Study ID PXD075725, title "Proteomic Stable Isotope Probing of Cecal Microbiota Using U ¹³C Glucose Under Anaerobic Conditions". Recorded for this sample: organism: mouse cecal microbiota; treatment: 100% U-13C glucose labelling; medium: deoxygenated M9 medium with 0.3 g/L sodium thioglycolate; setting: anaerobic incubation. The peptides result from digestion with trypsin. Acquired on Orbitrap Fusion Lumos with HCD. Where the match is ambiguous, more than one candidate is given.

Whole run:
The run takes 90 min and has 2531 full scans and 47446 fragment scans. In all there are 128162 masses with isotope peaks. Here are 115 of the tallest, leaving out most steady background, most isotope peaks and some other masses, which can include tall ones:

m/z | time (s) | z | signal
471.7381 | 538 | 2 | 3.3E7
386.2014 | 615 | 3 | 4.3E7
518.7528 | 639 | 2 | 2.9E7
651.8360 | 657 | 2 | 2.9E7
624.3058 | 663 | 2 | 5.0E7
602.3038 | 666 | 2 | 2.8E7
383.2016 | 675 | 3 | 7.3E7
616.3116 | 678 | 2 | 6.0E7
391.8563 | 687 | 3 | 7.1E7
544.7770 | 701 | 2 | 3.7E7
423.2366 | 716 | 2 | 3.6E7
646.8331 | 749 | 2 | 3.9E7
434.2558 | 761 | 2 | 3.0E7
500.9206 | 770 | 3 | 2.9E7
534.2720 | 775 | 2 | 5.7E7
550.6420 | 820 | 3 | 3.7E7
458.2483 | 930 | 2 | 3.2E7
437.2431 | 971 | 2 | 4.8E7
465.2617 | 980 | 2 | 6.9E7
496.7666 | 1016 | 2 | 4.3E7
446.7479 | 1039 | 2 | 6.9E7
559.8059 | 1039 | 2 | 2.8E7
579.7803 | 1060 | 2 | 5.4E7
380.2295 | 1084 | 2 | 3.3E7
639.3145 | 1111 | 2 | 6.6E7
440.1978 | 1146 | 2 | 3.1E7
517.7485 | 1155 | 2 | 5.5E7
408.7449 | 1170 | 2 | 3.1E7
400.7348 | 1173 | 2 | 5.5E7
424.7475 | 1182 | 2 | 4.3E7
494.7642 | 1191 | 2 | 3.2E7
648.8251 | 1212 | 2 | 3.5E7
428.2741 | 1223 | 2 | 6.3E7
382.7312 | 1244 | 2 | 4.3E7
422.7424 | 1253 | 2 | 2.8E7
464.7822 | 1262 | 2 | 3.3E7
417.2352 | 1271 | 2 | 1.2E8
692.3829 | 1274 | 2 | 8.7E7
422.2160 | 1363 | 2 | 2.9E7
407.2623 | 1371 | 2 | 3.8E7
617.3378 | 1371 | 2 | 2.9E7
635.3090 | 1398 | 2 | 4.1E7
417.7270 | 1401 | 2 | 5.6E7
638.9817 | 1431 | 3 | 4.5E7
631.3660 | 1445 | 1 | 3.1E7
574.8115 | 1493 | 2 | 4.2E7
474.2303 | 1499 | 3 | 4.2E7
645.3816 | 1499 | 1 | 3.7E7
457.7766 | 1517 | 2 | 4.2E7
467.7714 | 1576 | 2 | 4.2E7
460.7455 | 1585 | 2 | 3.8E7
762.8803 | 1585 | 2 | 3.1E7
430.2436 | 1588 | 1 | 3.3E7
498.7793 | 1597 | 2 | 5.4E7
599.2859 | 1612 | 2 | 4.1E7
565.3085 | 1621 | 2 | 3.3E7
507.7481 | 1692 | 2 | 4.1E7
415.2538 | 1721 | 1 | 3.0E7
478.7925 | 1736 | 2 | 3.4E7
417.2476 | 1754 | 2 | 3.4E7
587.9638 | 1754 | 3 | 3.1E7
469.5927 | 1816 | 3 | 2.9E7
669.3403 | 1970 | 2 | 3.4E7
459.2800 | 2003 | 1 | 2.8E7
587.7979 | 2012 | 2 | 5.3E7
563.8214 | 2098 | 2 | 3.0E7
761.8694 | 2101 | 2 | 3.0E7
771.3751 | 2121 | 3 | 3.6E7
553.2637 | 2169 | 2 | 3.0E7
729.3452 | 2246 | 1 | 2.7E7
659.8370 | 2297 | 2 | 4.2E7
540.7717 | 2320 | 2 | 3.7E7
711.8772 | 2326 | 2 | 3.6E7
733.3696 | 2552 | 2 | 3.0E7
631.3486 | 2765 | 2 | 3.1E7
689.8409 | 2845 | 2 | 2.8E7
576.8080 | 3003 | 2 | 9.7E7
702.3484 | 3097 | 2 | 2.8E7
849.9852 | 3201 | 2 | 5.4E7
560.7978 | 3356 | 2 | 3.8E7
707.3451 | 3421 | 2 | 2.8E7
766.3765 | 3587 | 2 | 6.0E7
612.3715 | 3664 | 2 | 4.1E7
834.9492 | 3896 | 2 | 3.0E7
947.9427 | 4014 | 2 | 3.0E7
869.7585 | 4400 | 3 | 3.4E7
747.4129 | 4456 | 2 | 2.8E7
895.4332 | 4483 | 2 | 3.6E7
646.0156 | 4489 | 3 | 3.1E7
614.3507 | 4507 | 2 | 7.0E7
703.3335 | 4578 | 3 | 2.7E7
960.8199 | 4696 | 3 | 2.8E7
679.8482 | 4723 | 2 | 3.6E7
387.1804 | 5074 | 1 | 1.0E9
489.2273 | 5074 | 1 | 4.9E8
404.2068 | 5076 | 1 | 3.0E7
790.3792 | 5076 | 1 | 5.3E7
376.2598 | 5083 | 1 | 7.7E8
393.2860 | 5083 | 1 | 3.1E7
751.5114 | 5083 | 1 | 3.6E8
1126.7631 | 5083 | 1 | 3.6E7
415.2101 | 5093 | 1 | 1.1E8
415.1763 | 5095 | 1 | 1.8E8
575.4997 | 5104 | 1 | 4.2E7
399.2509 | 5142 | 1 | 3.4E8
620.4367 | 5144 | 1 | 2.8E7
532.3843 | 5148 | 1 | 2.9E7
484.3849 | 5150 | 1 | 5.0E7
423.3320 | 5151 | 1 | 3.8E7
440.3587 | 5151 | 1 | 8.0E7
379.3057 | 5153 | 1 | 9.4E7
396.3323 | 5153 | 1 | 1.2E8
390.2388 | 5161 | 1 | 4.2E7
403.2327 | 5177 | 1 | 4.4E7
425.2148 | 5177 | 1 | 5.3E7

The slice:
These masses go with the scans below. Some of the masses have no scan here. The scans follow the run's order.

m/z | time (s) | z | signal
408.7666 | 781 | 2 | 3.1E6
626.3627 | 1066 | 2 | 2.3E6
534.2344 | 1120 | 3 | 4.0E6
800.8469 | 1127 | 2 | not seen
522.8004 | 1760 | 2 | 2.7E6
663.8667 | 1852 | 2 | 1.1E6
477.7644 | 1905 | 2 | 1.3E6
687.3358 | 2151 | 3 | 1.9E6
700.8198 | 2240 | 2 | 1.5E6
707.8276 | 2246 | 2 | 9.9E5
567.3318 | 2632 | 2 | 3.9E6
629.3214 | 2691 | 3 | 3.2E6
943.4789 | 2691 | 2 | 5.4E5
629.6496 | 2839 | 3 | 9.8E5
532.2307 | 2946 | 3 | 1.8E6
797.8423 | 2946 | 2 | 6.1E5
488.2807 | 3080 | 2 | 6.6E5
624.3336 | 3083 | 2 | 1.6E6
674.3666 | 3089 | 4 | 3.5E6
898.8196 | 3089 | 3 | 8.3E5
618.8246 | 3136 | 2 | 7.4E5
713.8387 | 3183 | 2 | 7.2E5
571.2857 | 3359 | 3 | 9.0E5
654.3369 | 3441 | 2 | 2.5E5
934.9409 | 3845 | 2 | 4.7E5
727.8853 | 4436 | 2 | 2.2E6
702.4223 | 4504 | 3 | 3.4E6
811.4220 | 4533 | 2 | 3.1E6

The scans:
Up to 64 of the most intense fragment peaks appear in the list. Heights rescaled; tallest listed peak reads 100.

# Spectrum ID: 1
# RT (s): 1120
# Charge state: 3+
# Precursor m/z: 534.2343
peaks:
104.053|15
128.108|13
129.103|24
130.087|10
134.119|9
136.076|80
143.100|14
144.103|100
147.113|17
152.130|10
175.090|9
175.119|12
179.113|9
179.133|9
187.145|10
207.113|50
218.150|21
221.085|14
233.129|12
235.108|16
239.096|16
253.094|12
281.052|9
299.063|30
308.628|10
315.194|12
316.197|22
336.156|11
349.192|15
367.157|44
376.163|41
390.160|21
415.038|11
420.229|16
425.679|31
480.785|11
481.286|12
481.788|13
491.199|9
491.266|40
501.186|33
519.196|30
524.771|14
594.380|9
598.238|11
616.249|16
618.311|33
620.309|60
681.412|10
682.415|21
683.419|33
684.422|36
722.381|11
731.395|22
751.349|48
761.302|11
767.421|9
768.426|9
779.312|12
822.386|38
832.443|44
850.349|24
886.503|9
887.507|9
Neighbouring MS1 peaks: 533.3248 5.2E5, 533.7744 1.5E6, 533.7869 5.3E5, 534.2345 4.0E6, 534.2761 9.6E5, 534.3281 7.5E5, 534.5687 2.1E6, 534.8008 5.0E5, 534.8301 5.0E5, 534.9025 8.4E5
Best candidate: EHHDPYAMEAAMAK
Estimated confidence: very strong, 99%
Assigned peaks:
136.076 imm Y
620.309 y6
207.113 internal YA-CO
751.349 y7
491.266 y5
822.386 y8
501.186 b4-H2O
425.679 b7²⁺
519.196 b4
129.103 y1-H2O
850.349 b7
218.150 y2
390.160 b6²⁺
147.113 y1
235.108 internal YA
616.249 b5
420.229 y4
104.053 imm M
349.192 y3
779.312 b6
253.094 internal HD
761.302 b6-H2O
598.238 b5-H2O
308.628 b5²⁺
130.087 y1-NH3
491.199 b8²⁺

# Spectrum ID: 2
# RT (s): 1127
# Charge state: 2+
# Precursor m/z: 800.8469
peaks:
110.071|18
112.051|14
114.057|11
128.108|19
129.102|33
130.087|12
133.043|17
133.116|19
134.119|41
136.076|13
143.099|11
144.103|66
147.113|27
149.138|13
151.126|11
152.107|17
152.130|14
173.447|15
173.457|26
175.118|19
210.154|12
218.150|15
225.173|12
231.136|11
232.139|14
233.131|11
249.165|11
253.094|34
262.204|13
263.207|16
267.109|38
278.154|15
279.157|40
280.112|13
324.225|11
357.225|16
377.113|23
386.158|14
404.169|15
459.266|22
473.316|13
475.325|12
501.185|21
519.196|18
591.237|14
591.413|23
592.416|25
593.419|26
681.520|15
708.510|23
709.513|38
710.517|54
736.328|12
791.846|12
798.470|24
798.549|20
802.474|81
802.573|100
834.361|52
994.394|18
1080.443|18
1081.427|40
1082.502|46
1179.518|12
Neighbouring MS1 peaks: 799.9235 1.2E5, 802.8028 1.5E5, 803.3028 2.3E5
The same neutral mass as scan 1, at another charge and at about the same time. Recurring here: that scan's b4, y1 and y2.
Best candidate: EHHDPYAMEAAMAK
Estimated confidence: very strong, 99%
Assigned peaks:
1082.502 y10
267.109 b2
129.102 y1-H2O
147.113 y1
501.185 b4-H2O
519.196 b4
110.071 imm H
218.150 y2
404.169 b3
591.237 b10²⁺
386.158 b3-H2O
136.076 imm Y
1179.518 y11-H2O
791.846 prec-H2O²⁺
130.087 y1-NH3
736.328 y13²⁺

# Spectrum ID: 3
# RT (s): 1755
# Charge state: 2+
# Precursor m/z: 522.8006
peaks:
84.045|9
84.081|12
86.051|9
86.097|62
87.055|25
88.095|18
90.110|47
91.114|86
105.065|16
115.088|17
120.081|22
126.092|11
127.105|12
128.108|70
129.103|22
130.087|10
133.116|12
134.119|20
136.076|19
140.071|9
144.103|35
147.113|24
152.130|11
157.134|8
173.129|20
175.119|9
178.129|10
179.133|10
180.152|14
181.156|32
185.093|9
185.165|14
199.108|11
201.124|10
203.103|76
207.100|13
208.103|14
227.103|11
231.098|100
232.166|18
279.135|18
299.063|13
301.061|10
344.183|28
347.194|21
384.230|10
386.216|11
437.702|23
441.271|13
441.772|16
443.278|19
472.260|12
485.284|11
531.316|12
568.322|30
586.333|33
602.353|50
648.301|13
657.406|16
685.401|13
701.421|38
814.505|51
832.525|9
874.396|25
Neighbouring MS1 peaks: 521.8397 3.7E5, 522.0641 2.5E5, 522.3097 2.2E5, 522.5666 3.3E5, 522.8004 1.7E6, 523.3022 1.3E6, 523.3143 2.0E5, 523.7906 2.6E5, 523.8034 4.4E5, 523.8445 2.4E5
Best candidate: TELVAAIAEK
Estimated confidence: strong, 95%
Assigned peaks:
231.098 b2
203.103 a2
86.097 imm L/I
814.505 y8
602.353 y6
701.421 y7
344.183 b3
147.113 y1
129.103 y1-H2O
347.194 y3
84.081 imm K-NH3
531.316 y5
130.087 y1-NH3
84.045 imm E-H2O

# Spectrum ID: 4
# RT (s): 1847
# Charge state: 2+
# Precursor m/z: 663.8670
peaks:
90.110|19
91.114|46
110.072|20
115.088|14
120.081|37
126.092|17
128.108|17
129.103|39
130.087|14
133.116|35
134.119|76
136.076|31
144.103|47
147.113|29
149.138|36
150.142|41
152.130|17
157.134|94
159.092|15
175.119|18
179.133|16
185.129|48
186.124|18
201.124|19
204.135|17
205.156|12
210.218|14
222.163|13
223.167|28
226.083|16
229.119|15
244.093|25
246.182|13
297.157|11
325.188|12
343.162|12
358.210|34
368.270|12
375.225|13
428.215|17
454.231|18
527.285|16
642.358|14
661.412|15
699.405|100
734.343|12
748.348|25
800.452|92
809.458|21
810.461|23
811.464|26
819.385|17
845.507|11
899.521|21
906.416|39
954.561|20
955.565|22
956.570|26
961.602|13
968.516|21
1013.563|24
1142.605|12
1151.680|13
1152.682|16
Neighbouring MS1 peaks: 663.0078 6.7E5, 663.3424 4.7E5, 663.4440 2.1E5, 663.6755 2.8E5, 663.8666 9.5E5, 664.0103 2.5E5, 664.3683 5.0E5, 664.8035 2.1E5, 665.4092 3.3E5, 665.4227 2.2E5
Best candidate: ALENVTPQVEVK
Estimated confidence: very strong, 99%
Assigned peaks:
699.405 y6
157.134 a2
800.452 y7
185.129 b2
129.103 y1-H2O
147.113 y1
1013.563 y9
899.521 y8
454.231 internal PQVE
428.215 b4
527.285 b5
130.087 y1-NH3
246.182 y2
375.225 y3
325.188 internal PQV
343.162 internal ENV
1142.605 y10

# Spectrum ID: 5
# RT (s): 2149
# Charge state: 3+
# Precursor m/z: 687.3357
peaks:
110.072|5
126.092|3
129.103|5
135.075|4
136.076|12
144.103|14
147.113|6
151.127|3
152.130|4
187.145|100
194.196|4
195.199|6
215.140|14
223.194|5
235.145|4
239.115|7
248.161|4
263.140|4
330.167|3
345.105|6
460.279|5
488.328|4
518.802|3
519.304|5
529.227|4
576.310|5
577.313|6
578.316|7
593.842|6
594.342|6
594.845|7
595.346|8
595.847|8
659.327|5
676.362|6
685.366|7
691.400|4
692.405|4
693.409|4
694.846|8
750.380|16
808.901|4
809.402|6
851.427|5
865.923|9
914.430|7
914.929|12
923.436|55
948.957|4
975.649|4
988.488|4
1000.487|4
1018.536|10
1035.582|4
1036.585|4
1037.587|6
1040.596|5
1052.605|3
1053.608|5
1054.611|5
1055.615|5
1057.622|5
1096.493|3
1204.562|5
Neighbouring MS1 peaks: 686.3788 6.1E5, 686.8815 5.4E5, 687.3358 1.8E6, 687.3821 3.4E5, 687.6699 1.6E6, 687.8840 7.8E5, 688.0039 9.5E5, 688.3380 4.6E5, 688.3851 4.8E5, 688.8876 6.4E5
Best candidate: TIDNDLALTDHTPGYGSAAK
Estimated confidence: very strong, 99%
Assigned peaks:
187.145 a2
923.436 y18²⁺
750.380 y8
215.140 b2
914.929 y18-NH3²⁺
136.076 imm Y
865.923 y17²⁺
694.846 y14²⁺
914.430 y18-H2O²⁺
239.115 internal HT
345.105 internal DND
147.113 y1
809.402 y16²⁺ isotope
129.103 y1-H2O
659.327 y13²⁺
1204.562 y12
110.072 imm H
851.427 y9
808.901 y16²⁺
988.488 y10
330.167 b3

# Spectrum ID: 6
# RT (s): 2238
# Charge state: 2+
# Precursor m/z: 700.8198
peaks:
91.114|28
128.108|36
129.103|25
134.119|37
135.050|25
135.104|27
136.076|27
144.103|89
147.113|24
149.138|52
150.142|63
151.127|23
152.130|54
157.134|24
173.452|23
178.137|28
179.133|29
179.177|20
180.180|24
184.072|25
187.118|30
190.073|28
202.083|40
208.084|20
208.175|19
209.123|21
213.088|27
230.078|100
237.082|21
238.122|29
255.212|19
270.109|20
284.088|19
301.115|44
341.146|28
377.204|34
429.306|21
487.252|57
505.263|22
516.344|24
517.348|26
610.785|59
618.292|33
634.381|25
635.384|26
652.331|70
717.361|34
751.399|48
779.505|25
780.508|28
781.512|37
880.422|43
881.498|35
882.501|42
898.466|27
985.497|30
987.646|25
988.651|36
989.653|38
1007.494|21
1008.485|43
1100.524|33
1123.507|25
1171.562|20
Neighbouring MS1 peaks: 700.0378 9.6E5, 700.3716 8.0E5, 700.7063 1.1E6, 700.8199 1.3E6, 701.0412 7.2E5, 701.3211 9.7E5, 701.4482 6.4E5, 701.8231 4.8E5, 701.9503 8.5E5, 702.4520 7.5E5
Best candidate: NDADSFVFQTEK
Estimated confidence: very strong, 99%
Assigned peaks:
230.078 b2
652.331 y5
487.252 y4-H2O
751.399 y6
301.115 b3
202.083 a2
377.204 y3
1100.524 y9
985.497 y8
898.466 y7
129.103 y1-H2O
147.113 y1
505.263 y4
1171.562 y10
284.088 b3-NH3

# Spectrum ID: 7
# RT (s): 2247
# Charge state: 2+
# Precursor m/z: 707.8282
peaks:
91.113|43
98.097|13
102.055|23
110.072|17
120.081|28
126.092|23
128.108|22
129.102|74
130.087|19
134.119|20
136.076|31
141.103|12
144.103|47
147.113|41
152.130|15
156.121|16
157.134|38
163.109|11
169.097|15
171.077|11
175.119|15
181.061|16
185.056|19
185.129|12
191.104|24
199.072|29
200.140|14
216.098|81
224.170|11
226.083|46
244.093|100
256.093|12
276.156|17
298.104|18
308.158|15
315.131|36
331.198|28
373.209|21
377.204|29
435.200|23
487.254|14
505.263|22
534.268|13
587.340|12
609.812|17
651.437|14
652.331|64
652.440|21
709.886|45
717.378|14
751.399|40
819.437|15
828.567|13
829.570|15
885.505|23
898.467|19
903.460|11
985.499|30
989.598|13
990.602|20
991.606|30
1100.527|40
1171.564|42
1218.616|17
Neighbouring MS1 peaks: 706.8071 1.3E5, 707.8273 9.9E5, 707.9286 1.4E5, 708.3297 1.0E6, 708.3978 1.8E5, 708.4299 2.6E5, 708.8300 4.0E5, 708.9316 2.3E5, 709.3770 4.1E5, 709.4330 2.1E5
Best candidate: unknown

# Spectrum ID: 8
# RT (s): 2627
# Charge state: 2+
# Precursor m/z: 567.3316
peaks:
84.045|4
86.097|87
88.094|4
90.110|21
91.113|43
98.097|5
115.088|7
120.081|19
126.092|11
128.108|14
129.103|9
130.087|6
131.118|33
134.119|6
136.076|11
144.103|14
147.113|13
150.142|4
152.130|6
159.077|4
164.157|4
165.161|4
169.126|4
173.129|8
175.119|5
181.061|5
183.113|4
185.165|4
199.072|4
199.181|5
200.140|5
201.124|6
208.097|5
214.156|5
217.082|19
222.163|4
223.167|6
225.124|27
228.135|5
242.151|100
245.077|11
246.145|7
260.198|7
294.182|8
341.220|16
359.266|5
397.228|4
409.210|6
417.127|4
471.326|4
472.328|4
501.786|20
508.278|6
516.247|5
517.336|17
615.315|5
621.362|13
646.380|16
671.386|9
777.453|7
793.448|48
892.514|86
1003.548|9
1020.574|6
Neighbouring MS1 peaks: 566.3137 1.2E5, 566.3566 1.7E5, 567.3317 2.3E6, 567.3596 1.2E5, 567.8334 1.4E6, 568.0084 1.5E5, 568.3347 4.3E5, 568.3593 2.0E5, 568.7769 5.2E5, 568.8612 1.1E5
Best candidate: IQVFEGTVIK
Estimated confidence: very strong, 98%
Assigned peaks:
242.151 b2
86.097 imm L/I
892.514 y8
793.448 y7
225.124 b2-NH3
501.786 y9-H2O²⁺
120.081 imm F
517.336 y5
646.380 y6
341.220 b3
147.113 y1
129.103 y1-H2O
1003.548 y9-NH3
173.129 internal TV-CO
260.198 y2
201.124 internal TV
1020.574 y9
130.087 y1-NH3
200.140 internal QV-CO
228.135 internal QV
214.156 a2
359.266 y3
159.077 internal GT
183.113 internal TV-H2O
397.228 y7²⁺
84.045 imm E-H2O

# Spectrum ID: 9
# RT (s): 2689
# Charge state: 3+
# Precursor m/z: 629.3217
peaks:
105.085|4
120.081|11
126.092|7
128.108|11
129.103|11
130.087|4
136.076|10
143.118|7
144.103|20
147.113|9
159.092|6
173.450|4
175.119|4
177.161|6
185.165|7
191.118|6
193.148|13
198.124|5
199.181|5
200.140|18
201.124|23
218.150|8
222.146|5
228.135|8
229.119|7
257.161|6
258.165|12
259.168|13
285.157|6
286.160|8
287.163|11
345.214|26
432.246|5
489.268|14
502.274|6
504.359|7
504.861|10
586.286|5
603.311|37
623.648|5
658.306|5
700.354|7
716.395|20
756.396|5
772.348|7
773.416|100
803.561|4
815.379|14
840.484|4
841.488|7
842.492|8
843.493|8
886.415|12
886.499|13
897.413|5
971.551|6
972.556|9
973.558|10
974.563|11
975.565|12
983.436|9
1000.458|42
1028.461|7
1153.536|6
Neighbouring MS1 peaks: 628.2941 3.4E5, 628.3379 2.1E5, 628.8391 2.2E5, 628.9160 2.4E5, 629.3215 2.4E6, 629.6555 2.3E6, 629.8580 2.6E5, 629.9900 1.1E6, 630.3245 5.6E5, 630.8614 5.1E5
Best candidate: DLKDLDDANIGLNGSPTK
Estimated confidence: very strong, 99%
Assigned peaks:
773.416 y8
1000.458 b9
603.311 y6
345.214 y3
201.124 a2
716.395 y7
200.140 internal NI-CO
815.379 b7
489.268 y5
886.499 y9
886.415 b8
129.103 y1-H2O
147.113 y1
983.436 b9-NH3
228.135 internal NI
229.119 b2
700.354 b6
1153.536 b11-NH3
285.157 internal NIG
623.648 prec-NH3³⁺
756.396 y8-NH3
586.286 y6-NH3
432.246 y4
130.087 y1-NH3

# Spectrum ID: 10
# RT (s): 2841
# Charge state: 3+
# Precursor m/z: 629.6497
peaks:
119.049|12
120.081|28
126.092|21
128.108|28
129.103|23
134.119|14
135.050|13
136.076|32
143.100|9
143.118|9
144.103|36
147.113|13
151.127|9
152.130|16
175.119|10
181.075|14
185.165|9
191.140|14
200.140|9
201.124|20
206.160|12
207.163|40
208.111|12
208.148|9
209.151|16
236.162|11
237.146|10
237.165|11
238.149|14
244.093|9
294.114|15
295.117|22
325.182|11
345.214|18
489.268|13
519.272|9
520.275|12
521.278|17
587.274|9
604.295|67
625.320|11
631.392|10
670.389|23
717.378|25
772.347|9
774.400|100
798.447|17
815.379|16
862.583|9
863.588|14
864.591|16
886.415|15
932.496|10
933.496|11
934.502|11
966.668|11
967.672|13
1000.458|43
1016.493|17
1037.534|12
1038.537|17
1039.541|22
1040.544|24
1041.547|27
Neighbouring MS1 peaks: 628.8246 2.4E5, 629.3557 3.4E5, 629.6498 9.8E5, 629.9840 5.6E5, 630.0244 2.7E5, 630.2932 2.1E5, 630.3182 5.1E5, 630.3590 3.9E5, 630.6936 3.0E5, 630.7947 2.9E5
Compared with scan 9, this peptide measures about 0.98 Da heavier. Shared peaks include scan 9's b7, b8, b9, y1, y3 and y5. Shifted by that mass: that scan's y6 to 604.295, y7 to 717.378, y8 to 774.400.
Best candidate: DLKDLDDANIGLN[Deamidated]GSPTK
Estimated confidence: very strong, 99%
Assigned peaks:
774.400 y8
604.295 y6
1000.458 b9
717.378 y7
129.103 y1-H2O
201.124 a2
345.214 y3
815.379 b7
886.415 b8
147.113 y1
489.268 y5
208.111 y4-NH3²⁺

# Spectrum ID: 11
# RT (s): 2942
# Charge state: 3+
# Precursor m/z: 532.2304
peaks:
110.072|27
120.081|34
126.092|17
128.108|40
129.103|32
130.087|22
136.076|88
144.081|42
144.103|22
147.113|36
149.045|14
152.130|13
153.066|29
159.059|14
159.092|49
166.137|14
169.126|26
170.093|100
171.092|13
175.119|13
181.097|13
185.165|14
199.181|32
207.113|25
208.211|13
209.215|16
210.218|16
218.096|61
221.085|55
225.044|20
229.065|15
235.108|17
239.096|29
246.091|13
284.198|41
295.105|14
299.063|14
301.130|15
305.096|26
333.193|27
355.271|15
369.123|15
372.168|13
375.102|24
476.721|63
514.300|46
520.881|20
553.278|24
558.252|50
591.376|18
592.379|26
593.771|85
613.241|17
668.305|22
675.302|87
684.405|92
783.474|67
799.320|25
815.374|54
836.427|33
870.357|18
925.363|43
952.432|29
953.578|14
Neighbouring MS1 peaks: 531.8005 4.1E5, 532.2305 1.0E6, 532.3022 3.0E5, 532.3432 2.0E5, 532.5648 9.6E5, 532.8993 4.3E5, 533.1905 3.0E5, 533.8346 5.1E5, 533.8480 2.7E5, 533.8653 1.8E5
Best candidate: NMYAYHFDGYWK
Estimated confidence: very strong, 99%
Assigned peaks:
136.076 imm Y
675.302 y10²⁺
593.771 y9²⁺
476.721 y7²⁺
218.096 a2
815.374 y6
558.252 y8²⁺
159.092 imm W
147.113 y1
120.081 imm F
129.103 y1-H2O
952.432 y7
110.072 imm H
333.193 y2
553.278 y4
668.305 y5
130.087 y1-NH3
229.065 b2-NH3
372.168 internal AYH
246.091 b2

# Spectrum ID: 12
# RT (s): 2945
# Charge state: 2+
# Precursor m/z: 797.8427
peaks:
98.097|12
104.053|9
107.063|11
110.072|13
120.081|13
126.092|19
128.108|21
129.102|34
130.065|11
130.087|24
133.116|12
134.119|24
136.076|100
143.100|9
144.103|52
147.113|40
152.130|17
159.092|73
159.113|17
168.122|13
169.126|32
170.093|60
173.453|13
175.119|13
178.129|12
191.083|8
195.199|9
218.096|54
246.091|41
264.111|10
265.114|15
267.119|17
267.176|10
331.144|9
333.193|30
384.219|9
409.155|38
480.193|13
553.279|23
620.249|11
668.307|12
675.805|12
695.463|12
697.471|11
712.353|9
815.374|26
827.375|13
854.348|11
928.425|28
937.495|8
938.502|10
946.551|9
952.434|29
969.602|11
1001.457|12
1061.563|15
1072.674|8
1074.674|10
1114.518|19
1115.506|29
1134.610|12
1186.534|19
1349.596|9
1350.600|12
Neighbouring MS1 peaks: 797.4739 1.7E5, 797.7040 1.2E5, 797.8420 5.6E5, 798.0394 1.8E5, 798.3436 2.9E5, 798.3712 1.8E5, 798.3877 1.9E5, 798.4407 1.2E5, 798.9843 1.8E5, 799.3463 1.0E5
Same neutral mass as scan 11, at another charge and at about the same time. The peaks in common include scan 11's b2, y1, y2, y4, y5, y6 and y7.
Best candidate: NMYAYHFDGYWK
Estimated confidence: very strong, 99%
Assigned peaks:
136.076 imm Y
159.092 imm W
218.096 a2
246.091 b2
147.113 y1
409.155 b3
129.102 y1-H2O
333.193 y2
1115.506 y8
952.434 y7
815.374 y6
130.087 y1-NH3
553.279 y4
1186.534 y9
120.081 imm F
110.072 imm H
480.193 b4
668.307 y5
1350.600 y10 isotope
1349.596 y10
104.053 imm M

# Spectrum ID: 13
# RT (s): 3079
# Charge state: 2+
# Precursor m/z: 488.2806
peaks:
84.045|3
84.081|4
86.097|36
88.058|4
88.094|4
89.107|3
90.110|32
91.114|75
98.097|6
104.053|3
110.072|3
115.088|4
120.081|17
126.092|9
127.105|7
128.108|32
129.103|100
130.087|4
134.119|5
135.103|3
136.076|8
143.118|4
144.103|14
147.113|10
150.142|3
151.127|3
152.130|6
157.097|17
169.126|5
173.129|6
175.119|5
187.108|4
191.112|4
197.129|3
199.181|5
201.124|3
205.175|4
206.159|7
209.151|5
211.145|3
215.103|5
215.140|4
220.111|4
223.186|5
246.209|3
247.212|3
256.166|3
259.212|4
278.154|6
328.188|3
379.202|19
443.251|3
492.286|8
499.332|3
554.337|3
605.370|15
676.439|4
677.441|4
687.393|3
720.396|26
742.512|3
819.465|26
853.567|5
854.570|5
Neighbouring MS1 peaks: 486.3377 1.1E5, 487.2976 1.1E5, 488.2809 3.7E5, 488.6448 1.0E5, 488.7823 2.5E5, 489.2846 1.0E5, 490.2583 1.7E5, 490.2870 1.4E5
Best candidate: GVVDLITMK
Estimated confidence: very strong, 99%
Assigned peaks:
129.103 a2
86.097 imm L/I
720.396 y6
819.465 y7
379.202 y3
157.097 b2
605.370 y5
147.113 y1
492.286 y4
278.154 y2
215.103 internal VD
187.108 internal VD-CO
215.140 internal IT
84.081 imm K-NH3
130.087 y1-NH3
328.188 internal VDL
256.166 b3
443.251 internal DLIT
104.053 imm M
197.129 internal IT-H2O

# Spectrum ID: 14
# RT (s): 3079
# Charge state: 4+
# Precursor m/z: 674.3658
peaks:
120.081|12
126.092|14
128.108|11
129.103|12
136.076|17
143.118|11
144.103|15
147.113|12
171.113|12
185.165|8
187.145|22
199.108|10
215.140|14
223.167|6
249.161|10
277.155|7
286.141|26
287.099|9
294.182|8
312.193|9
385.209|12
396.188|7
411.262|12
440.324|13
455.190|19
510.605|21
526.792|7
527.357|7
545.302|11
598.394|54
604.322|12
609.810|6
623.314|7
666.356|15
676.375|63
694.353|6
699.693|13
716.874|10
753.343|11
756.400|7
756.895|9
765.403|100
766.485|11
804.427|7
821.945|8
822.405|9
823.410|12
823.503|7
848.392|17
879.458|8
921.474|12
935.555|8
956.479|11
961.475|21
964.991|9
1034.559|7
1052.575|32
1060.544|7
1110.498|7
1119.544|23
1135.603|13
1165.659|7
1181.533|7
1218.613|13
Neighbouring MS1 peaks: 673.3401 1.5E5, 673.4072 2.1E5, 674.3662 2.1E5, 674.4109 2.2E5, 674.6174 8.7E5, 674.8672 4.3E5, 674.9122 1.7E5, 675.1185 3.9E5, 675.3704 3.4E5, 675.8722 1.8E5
Best candidate: KVVISAPAGNDLPTIVYNTNHETLK
Estimated confidence: very strong, 99%
Assigned peaks:
765.403 y13²⁺
598.394 b6
1052.575 b11
1119.544 y9
187.145 internal TI-CO
510.605 y13³⁺
455.190 internal PAGND
136.076 imm Y
666.356 y11²⁺
215.140 internal TI
699.693 y19³⁺
440.324 b4
1218.613 y10
129.103 y1-H2O
147.113 y1
411.262 internal PTIV
171.113 internal PT-CO
956.479 y8
766.485 b8
716.874 y12²⁺
199.108 internal PT
287.099 internal GND
964.991 y17²⁺
312.193 internal LPT
756.895 y13-NH3²⁺
879.458 y15²⁺
821.945 y14²⁺
294.182 internal LPT-H2O
756.400 y13-H2O²⁺
527.357 b5
526.792 b11²⁺
1165.659 b12
823.503 b9
1034.559 b20²⁺
609.810 y10²⁺

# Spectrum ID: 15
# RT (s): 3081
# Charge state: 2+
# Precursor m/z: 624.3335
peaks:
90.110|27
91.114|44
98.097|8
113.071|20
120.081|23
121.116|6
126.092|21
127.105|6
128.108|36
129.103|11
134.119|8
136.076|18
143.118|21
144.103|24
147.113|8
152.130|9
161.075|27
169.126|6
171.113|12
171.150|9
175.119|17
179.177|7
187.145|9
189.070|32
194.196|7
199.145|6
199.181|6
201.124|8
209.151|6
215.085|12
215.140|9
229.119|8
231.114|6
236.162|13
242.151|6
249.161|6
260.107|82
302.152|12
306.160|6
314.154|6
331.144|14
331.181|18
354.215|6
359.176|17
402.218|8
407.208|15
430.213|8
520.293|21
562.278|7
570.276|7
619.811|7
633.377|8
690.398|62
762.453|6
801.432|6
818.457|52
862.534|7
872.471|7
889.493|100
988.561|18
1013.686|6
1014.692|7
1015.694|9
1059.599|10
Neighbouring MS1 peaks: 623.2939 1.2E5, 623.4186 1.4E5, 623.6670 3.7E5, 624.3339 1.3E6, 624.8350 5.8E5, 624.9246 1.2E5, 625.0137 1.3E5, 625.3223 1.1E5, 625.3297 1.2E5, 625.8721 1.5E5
Best candidate: GMAVAQGILTMR
Estimated confidence: very strong, 99%
Assigned peaks:
889.493 y8
260.107 b3
690.398 y6
818.457 y7
189.070 b2
161.075 a2
520.293 y4
143.118 internal AV-CO
988.561 y9
331.181 a4
359.176 b4
175.119 y1
407.208 y3
171.113 internal AV
302.152 internal MAV
1059.599 y10
215.140 internal LT
187.145 internal LT-CO
430.213 b5
633.377 y5
402.218 a5
872.471 y8-NH3
306.160 y2
801.432 y7-NH3
242.151 internal AVA

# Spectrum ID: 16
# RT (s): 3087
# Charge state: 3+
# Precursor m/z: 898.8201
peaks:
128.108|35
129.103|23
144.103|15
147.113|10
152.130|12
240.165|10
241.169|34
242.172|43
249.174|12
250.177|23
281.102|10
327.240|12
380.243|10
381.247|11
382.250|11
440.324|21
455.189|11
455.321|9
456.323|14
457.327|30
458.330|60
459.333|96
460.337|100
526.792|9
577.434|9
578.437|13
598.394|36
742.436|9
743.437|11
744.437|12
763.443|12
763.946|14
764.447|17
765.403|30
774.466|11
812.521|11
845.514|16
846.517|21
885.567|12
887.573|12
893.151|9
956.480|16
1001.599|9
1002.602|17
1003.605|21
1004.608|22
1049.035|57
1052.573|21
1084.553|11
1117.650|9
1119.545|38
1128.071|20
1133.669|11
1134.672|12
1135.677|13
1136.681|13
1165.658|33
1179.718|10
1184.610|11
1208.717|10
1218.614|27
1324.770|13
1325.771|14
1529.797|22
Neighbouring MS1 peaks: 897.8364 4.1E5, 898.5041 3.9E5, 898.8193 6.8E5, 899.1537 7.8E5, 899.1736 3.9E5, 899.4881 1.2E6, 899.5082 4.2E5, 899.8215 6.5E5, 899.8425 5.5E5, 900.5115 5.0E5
The same neutral mass as scan 14, in a different charge state and at about the same time. Shared peaks include that scan's b11, b11²⁺, b12, y1, y8, y9, y10 and y13²⁺.
Best candidate: KVVISAPAGNDLPTIVYNTNHETLK
Estimated confidence: strong, 90%
Assigned peaks:
1049.035 y19²⁺
1119.545 y9
598.394 b6
1165.658 b12
765.403 y13²⁺
1218.614 y10
129.103 y1-H2O
1529.797 y13
1052.573 b11
440.324 b4
1128.071 y21²⁺
956.480 y8
327.240 b3
1084.553 y20²⁺
1184.610 y22²⁺
455.189 internal PAGND
147.113 y1
893.151 prec-NH3³⁺
526.792 b11²⁺

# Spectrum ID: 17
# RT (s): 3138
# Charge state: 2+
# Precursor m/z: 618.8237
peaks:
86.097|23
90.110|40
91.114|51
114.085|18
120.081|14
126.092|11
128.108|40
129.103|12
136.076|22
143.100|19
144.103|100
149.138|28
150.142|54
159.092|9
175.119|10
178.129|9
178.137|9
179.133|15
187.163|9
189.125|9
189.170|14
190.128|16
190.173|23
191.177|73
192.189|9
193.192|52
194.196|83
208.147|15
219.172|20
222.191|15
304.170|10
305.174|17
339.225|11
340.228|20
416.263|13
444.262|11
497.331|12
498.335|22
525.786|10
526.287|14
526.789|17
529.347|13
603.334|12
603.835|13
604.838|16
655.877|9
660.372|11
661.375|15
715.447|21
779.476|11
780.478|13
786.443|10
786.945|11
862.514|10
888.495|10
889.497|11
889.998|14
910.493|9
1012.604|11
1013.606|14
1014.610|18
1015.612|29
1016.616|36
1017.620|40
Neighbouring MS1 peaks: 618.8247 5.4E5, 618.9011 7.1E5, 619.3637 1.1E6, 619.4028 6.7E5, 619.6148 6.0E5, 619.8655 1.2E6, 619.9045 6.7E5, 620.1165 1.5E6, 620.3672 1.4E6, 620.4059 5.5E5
Best candidate: VDC[Carbamidomethyl]FSVIGIAR
Estimated confidence: strong, 90%
Assigned peaks:
86.097 imm L/I
715.447 y7
120.081 imm F
529.347 y5
416.263 y4
862.514 y8
175.119 y1

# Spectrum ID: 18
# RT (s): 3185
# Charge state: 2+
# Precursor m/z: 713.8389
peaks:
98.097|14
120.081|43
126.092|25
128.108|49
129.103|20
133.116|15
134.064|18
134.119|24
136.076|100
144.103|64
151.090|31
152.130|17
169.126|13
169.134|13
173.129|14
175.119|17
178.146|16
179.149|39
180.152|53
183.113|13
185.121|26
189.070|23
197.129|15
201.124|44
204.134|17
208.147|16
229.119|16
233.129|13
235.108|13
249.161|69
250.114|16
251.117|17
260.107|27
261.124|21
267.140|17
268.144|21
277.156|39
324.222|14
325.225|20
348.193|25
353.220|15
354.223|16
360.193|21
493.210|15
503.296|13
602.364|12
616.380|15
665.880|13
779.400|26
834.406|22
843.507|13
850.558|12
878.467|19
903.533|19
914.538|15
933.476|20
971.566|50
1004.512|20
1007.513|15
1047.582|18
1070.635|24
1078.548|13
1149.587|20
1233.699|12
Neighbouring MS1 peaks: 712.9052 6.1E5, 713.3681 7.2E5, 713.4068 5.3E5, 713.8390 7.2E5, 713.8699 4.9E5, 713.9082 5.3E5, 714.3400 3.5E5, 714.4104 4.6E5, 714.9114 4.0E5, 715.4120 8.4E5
Best candidate: MGAYAVDLLC[Carbamidomethyl]EGK
Estimated confidence: strong, 95%
Assigned peaks:
136.076 imm Y
260.107 b3
189.070 b2
834.406 y7
360.193 y6²⁺
129.103 y1-H2O
1004.512 y9
933.476 y8
204.134 y2
493.210 y4

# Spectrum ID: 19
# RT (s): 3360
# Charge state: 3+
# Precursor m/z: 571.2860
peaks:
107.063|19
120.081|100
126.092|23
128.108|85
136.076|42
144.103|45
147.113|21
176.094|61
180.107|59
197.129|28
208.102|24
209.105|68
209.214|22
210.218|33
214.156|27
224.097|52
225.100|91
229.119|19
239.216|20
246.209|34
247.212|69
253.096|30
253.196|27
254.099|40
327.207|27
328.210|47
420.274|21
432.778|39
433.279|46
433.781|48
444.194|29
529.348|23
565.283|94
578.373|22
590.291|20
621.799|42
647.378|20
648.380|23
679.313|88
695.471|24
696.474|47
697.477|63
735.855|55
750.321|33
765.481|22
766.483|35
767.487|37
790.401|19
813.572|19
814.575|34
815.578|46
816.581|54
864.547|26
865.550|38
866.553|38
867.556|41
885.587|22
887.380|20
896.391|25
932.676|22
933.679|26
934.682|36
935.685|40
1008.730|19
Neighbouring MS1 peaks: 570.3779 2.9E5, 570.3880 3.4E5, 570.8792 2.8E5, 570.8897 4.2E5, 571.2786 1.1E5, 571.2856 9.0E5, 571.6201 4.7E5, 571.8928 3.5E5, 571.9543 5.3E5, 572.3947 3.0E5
Best candidate: QLIDLLEHC[Carbamidomethyl]AQESR
Estimated confidence: strong, 90%
Assigned peaks:
565.283 prec-H2O³⁺
679.313 y11²⁺
735.855 y12²⁺
621.799 y10²⁺
750.321 y6
444.194 y7²⁺
214.156 a2
887.380 y7
590.291 y5

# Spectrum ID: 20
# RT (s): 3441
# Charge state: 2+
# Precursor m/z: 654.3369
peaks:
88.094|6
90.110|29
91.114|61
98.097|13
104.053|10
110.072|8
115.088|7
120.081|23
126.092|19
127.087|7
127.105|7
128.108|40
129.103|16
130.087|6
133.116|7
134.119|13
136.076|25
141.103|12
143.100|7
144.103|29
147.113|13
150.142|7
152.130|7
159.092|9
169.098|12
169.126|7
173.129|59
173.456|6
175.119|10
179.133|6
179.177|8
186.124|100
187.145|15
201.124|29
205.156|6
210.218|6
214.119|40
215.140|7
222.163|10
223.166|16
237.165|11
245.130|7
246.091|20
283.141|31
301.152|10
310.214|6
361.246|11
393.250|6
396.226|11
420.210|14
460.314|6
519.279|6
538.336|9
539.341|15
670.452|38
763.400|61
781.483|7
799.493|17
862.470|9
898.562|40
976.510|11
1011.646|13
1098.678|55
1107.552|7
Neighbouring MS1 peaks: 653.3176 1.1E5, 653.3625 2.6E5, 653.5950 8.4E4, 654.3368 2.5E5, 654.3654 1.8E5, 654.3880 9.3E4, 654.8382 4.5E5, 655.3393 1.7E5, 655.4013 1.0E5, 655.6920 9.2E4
Best candidate: SLMNVPFVTGDK
Estimated confidence: very strong, 99%
Assigned peaks:
763.400 y7
173.129 a2
201.124 b2
120.081 imm F
129.103 y1-H2O
420.210 y4
147.113 y1
976.510 y9
301.152 y3-H2O
104.053 imm M
862.470 y8
1107.552 y10
130.087 y1-NH3
519.279 y5

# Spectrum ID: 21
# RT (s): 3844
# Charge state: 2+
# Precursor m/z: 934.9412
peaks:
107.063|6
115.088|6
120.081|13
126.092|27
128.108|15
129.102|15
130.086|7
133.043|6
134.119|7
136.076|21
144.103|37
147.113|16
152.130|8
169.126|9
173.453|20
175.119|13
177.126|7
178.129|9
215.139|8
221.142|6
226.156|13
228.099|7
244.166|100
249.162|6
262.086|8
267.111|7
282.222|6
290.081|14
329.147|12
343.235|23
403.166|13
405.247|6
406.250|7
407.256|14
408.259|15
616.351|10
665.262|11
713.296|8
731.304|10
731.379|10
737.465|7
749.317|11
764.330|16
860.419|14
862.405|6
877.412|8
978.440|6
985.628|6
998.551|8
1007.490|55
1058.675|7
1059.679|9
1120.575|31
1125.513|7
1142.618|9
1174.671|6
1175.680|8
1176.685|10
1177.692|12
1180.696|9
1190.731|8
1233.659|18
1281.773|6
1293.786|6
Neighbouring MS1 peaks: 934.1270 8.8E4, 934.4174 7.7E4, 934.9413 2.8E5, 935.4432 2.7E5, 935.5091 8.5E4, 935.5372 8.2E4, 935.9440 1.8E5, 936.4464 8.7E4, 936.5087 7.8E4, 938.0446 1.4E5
Best candidate: ASSTC[Carbamidomethyl]ELIFEDC[Carbamidomethyl]IVPK
Estimated confidence: very strong, 99%
Assigned peaks:
244.166 y2
1007.490 y8
1120.575 y9
343.235 y3
1233.659 y10
147.113 y1
129.102 y1-H2O
860.419 y7
290.081 internal C[Carbamidomethyl]E
226.156 y2-H2O
403.166 internal C[Carbamidomethyl]EL
120.081 imm F
329.147 b4-H2O
749.317 b7
616.351 y5
731.379 y6
731.304 b7-H2O
262.086 internal TC[Carbamidomethyl]
130.086 y1-NH3
228.099 b3-H2O
133.043 imm C(cam)
862.405 b8

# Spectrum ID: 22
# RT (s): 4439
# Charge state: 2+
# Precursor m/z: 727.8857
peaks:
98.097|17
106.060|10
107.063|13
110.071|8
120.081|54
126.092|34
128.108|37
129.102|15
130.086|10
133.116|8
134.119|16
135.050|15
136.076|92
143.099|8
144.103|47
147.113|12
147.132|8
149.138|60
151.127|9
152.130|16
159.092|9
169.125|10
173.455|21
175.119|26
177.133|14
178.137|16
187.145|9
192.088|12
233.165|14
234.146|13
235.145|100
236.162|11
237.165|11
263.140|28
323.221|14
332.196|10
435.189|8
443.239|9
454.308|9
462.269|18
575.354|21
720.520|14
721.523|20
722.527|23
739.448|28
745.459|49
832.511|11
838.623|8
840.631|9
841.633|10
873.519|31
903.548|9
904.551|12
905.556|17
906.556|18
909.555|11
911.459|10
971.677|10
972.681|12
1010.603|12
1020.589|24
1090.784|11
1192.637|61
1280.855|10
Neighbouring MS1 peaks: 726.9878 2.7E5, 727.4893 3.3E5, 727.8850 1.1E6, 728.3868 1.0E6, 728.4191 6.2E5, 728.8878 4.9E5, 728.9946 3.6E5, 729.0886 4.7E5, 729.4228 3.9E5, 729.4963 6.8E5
Best candidate: YVGDFQGLLSSIR
Estimated confidence: very strong, 99%
Assigned peaks:
235.145 a2
136.076 imm Y
1192.637 y11
120.081 imm F
745.459 y7
873.519 y8
263.140 b2
175.119 y1
1020.589 y9
575.354 y5
462.269 y4
435.189 b4

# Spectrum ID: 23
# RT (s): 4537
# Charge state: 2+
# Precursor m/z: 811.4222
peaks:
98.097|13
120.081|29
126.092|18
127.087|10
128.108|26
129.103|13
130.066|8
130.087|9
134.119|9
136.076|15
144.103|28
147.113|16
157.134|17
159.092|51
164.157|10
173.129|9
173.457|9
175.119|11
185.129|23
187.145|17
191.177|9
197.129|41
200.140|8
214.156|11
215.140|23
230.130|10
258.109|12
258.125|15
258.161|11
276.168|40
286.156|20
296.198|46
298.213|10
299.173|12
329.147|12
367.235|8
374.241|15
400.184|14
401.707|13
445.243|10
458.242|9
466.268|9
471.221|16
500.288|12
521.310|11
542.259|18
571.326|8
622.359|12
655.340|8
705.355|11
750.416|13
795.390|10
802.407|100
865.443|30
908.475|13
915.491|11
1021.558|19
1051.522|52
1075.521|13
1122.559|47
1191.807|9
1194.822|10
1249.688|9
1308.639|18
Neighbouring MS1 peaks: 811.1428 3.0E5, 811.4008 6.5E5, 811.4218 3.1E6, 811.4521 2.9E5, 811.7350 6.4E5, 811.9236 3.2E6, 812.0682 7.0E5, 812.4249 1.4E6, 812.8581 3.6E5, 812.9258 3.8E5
Best candidate: LTVWAWDQTFNIK
Estimated confidence: very strong, 99%
Assigned peaks:
1051.522 y8
159.092 imm W
1122.559 y9
296.198 b3-H2O
197.129 b2-H2O
865.443 y7
120.081 imm F
215.140 b2
286.156 internal VW
1308.639 y10
187.145 a2
147.113 y1
374.241 y3
258.125 internal WA
750.416 y6
129.103 y1-H2O
500.288 b4
622.359 y5
521.310 y4
258.161 internal VW-CO
230.130 internal WA-CO
130.087 y1-NH3
458.242 internal TVWA
571.326 b5

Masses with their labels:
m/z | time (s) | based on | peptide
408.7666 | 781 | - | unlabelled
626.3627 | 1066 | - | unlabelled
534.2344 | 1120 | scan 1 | EHHDPYAMEAAMAK
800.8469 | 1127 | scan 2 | EHHDPYAMEAAMAK
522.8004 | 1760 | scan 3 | TELVAAIAEK
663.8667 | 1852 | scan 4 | ALENVTPQVEVK
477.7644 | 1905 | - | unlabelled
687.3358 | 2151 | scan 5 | TIDNDLALTDHTPGYGSAAK
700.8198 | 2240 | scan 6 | NDADSFVFQTEK
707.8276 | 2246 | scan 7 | unlabelled
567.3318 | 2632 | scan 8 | IQVFEGTVIK
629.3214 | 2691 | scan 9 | DLKDLDDANIGLNGSPTK
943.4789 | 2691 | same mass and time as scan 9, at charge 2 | DLKDLDDANIGLNGSPTK
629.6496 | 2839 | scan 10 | DLKDLDDANIGLN[Deamidated]GSPTK
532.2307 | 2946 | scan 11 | NMYAYHFDGYWK
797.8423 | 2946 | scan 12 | NMYAYHFDGYWK
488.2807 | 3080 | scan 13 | GVVDLITMK
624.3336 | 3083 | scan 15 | GMAVAQGILTMR
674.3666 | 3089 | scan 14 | KVVISAPAGNDLPTIVYNTNHETLK
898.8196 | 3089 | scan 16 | KVVISAPAGNDLPTIVYNTNHETLK
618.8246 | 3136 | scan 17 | VDC[Carbamidomethyl]FSVIGIAR
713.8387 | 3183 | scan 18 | MGAYAVDLLC[Carbamidomethyl]EGK
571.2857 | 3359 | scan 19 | QLIDLLEHC[Carbamidomethyl]AQESR
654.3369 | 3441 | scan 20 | SLMNVPFVTGDK
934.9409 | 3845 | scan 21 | ASSTC[Carbamidomethyl]ELIFEDC[Carbamidomethyl]IVPK
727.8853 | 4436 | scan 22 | YVGDFQGLLSSIR
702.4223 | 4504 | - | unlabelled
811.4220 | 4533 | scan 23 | LTVWAWDQTFNIK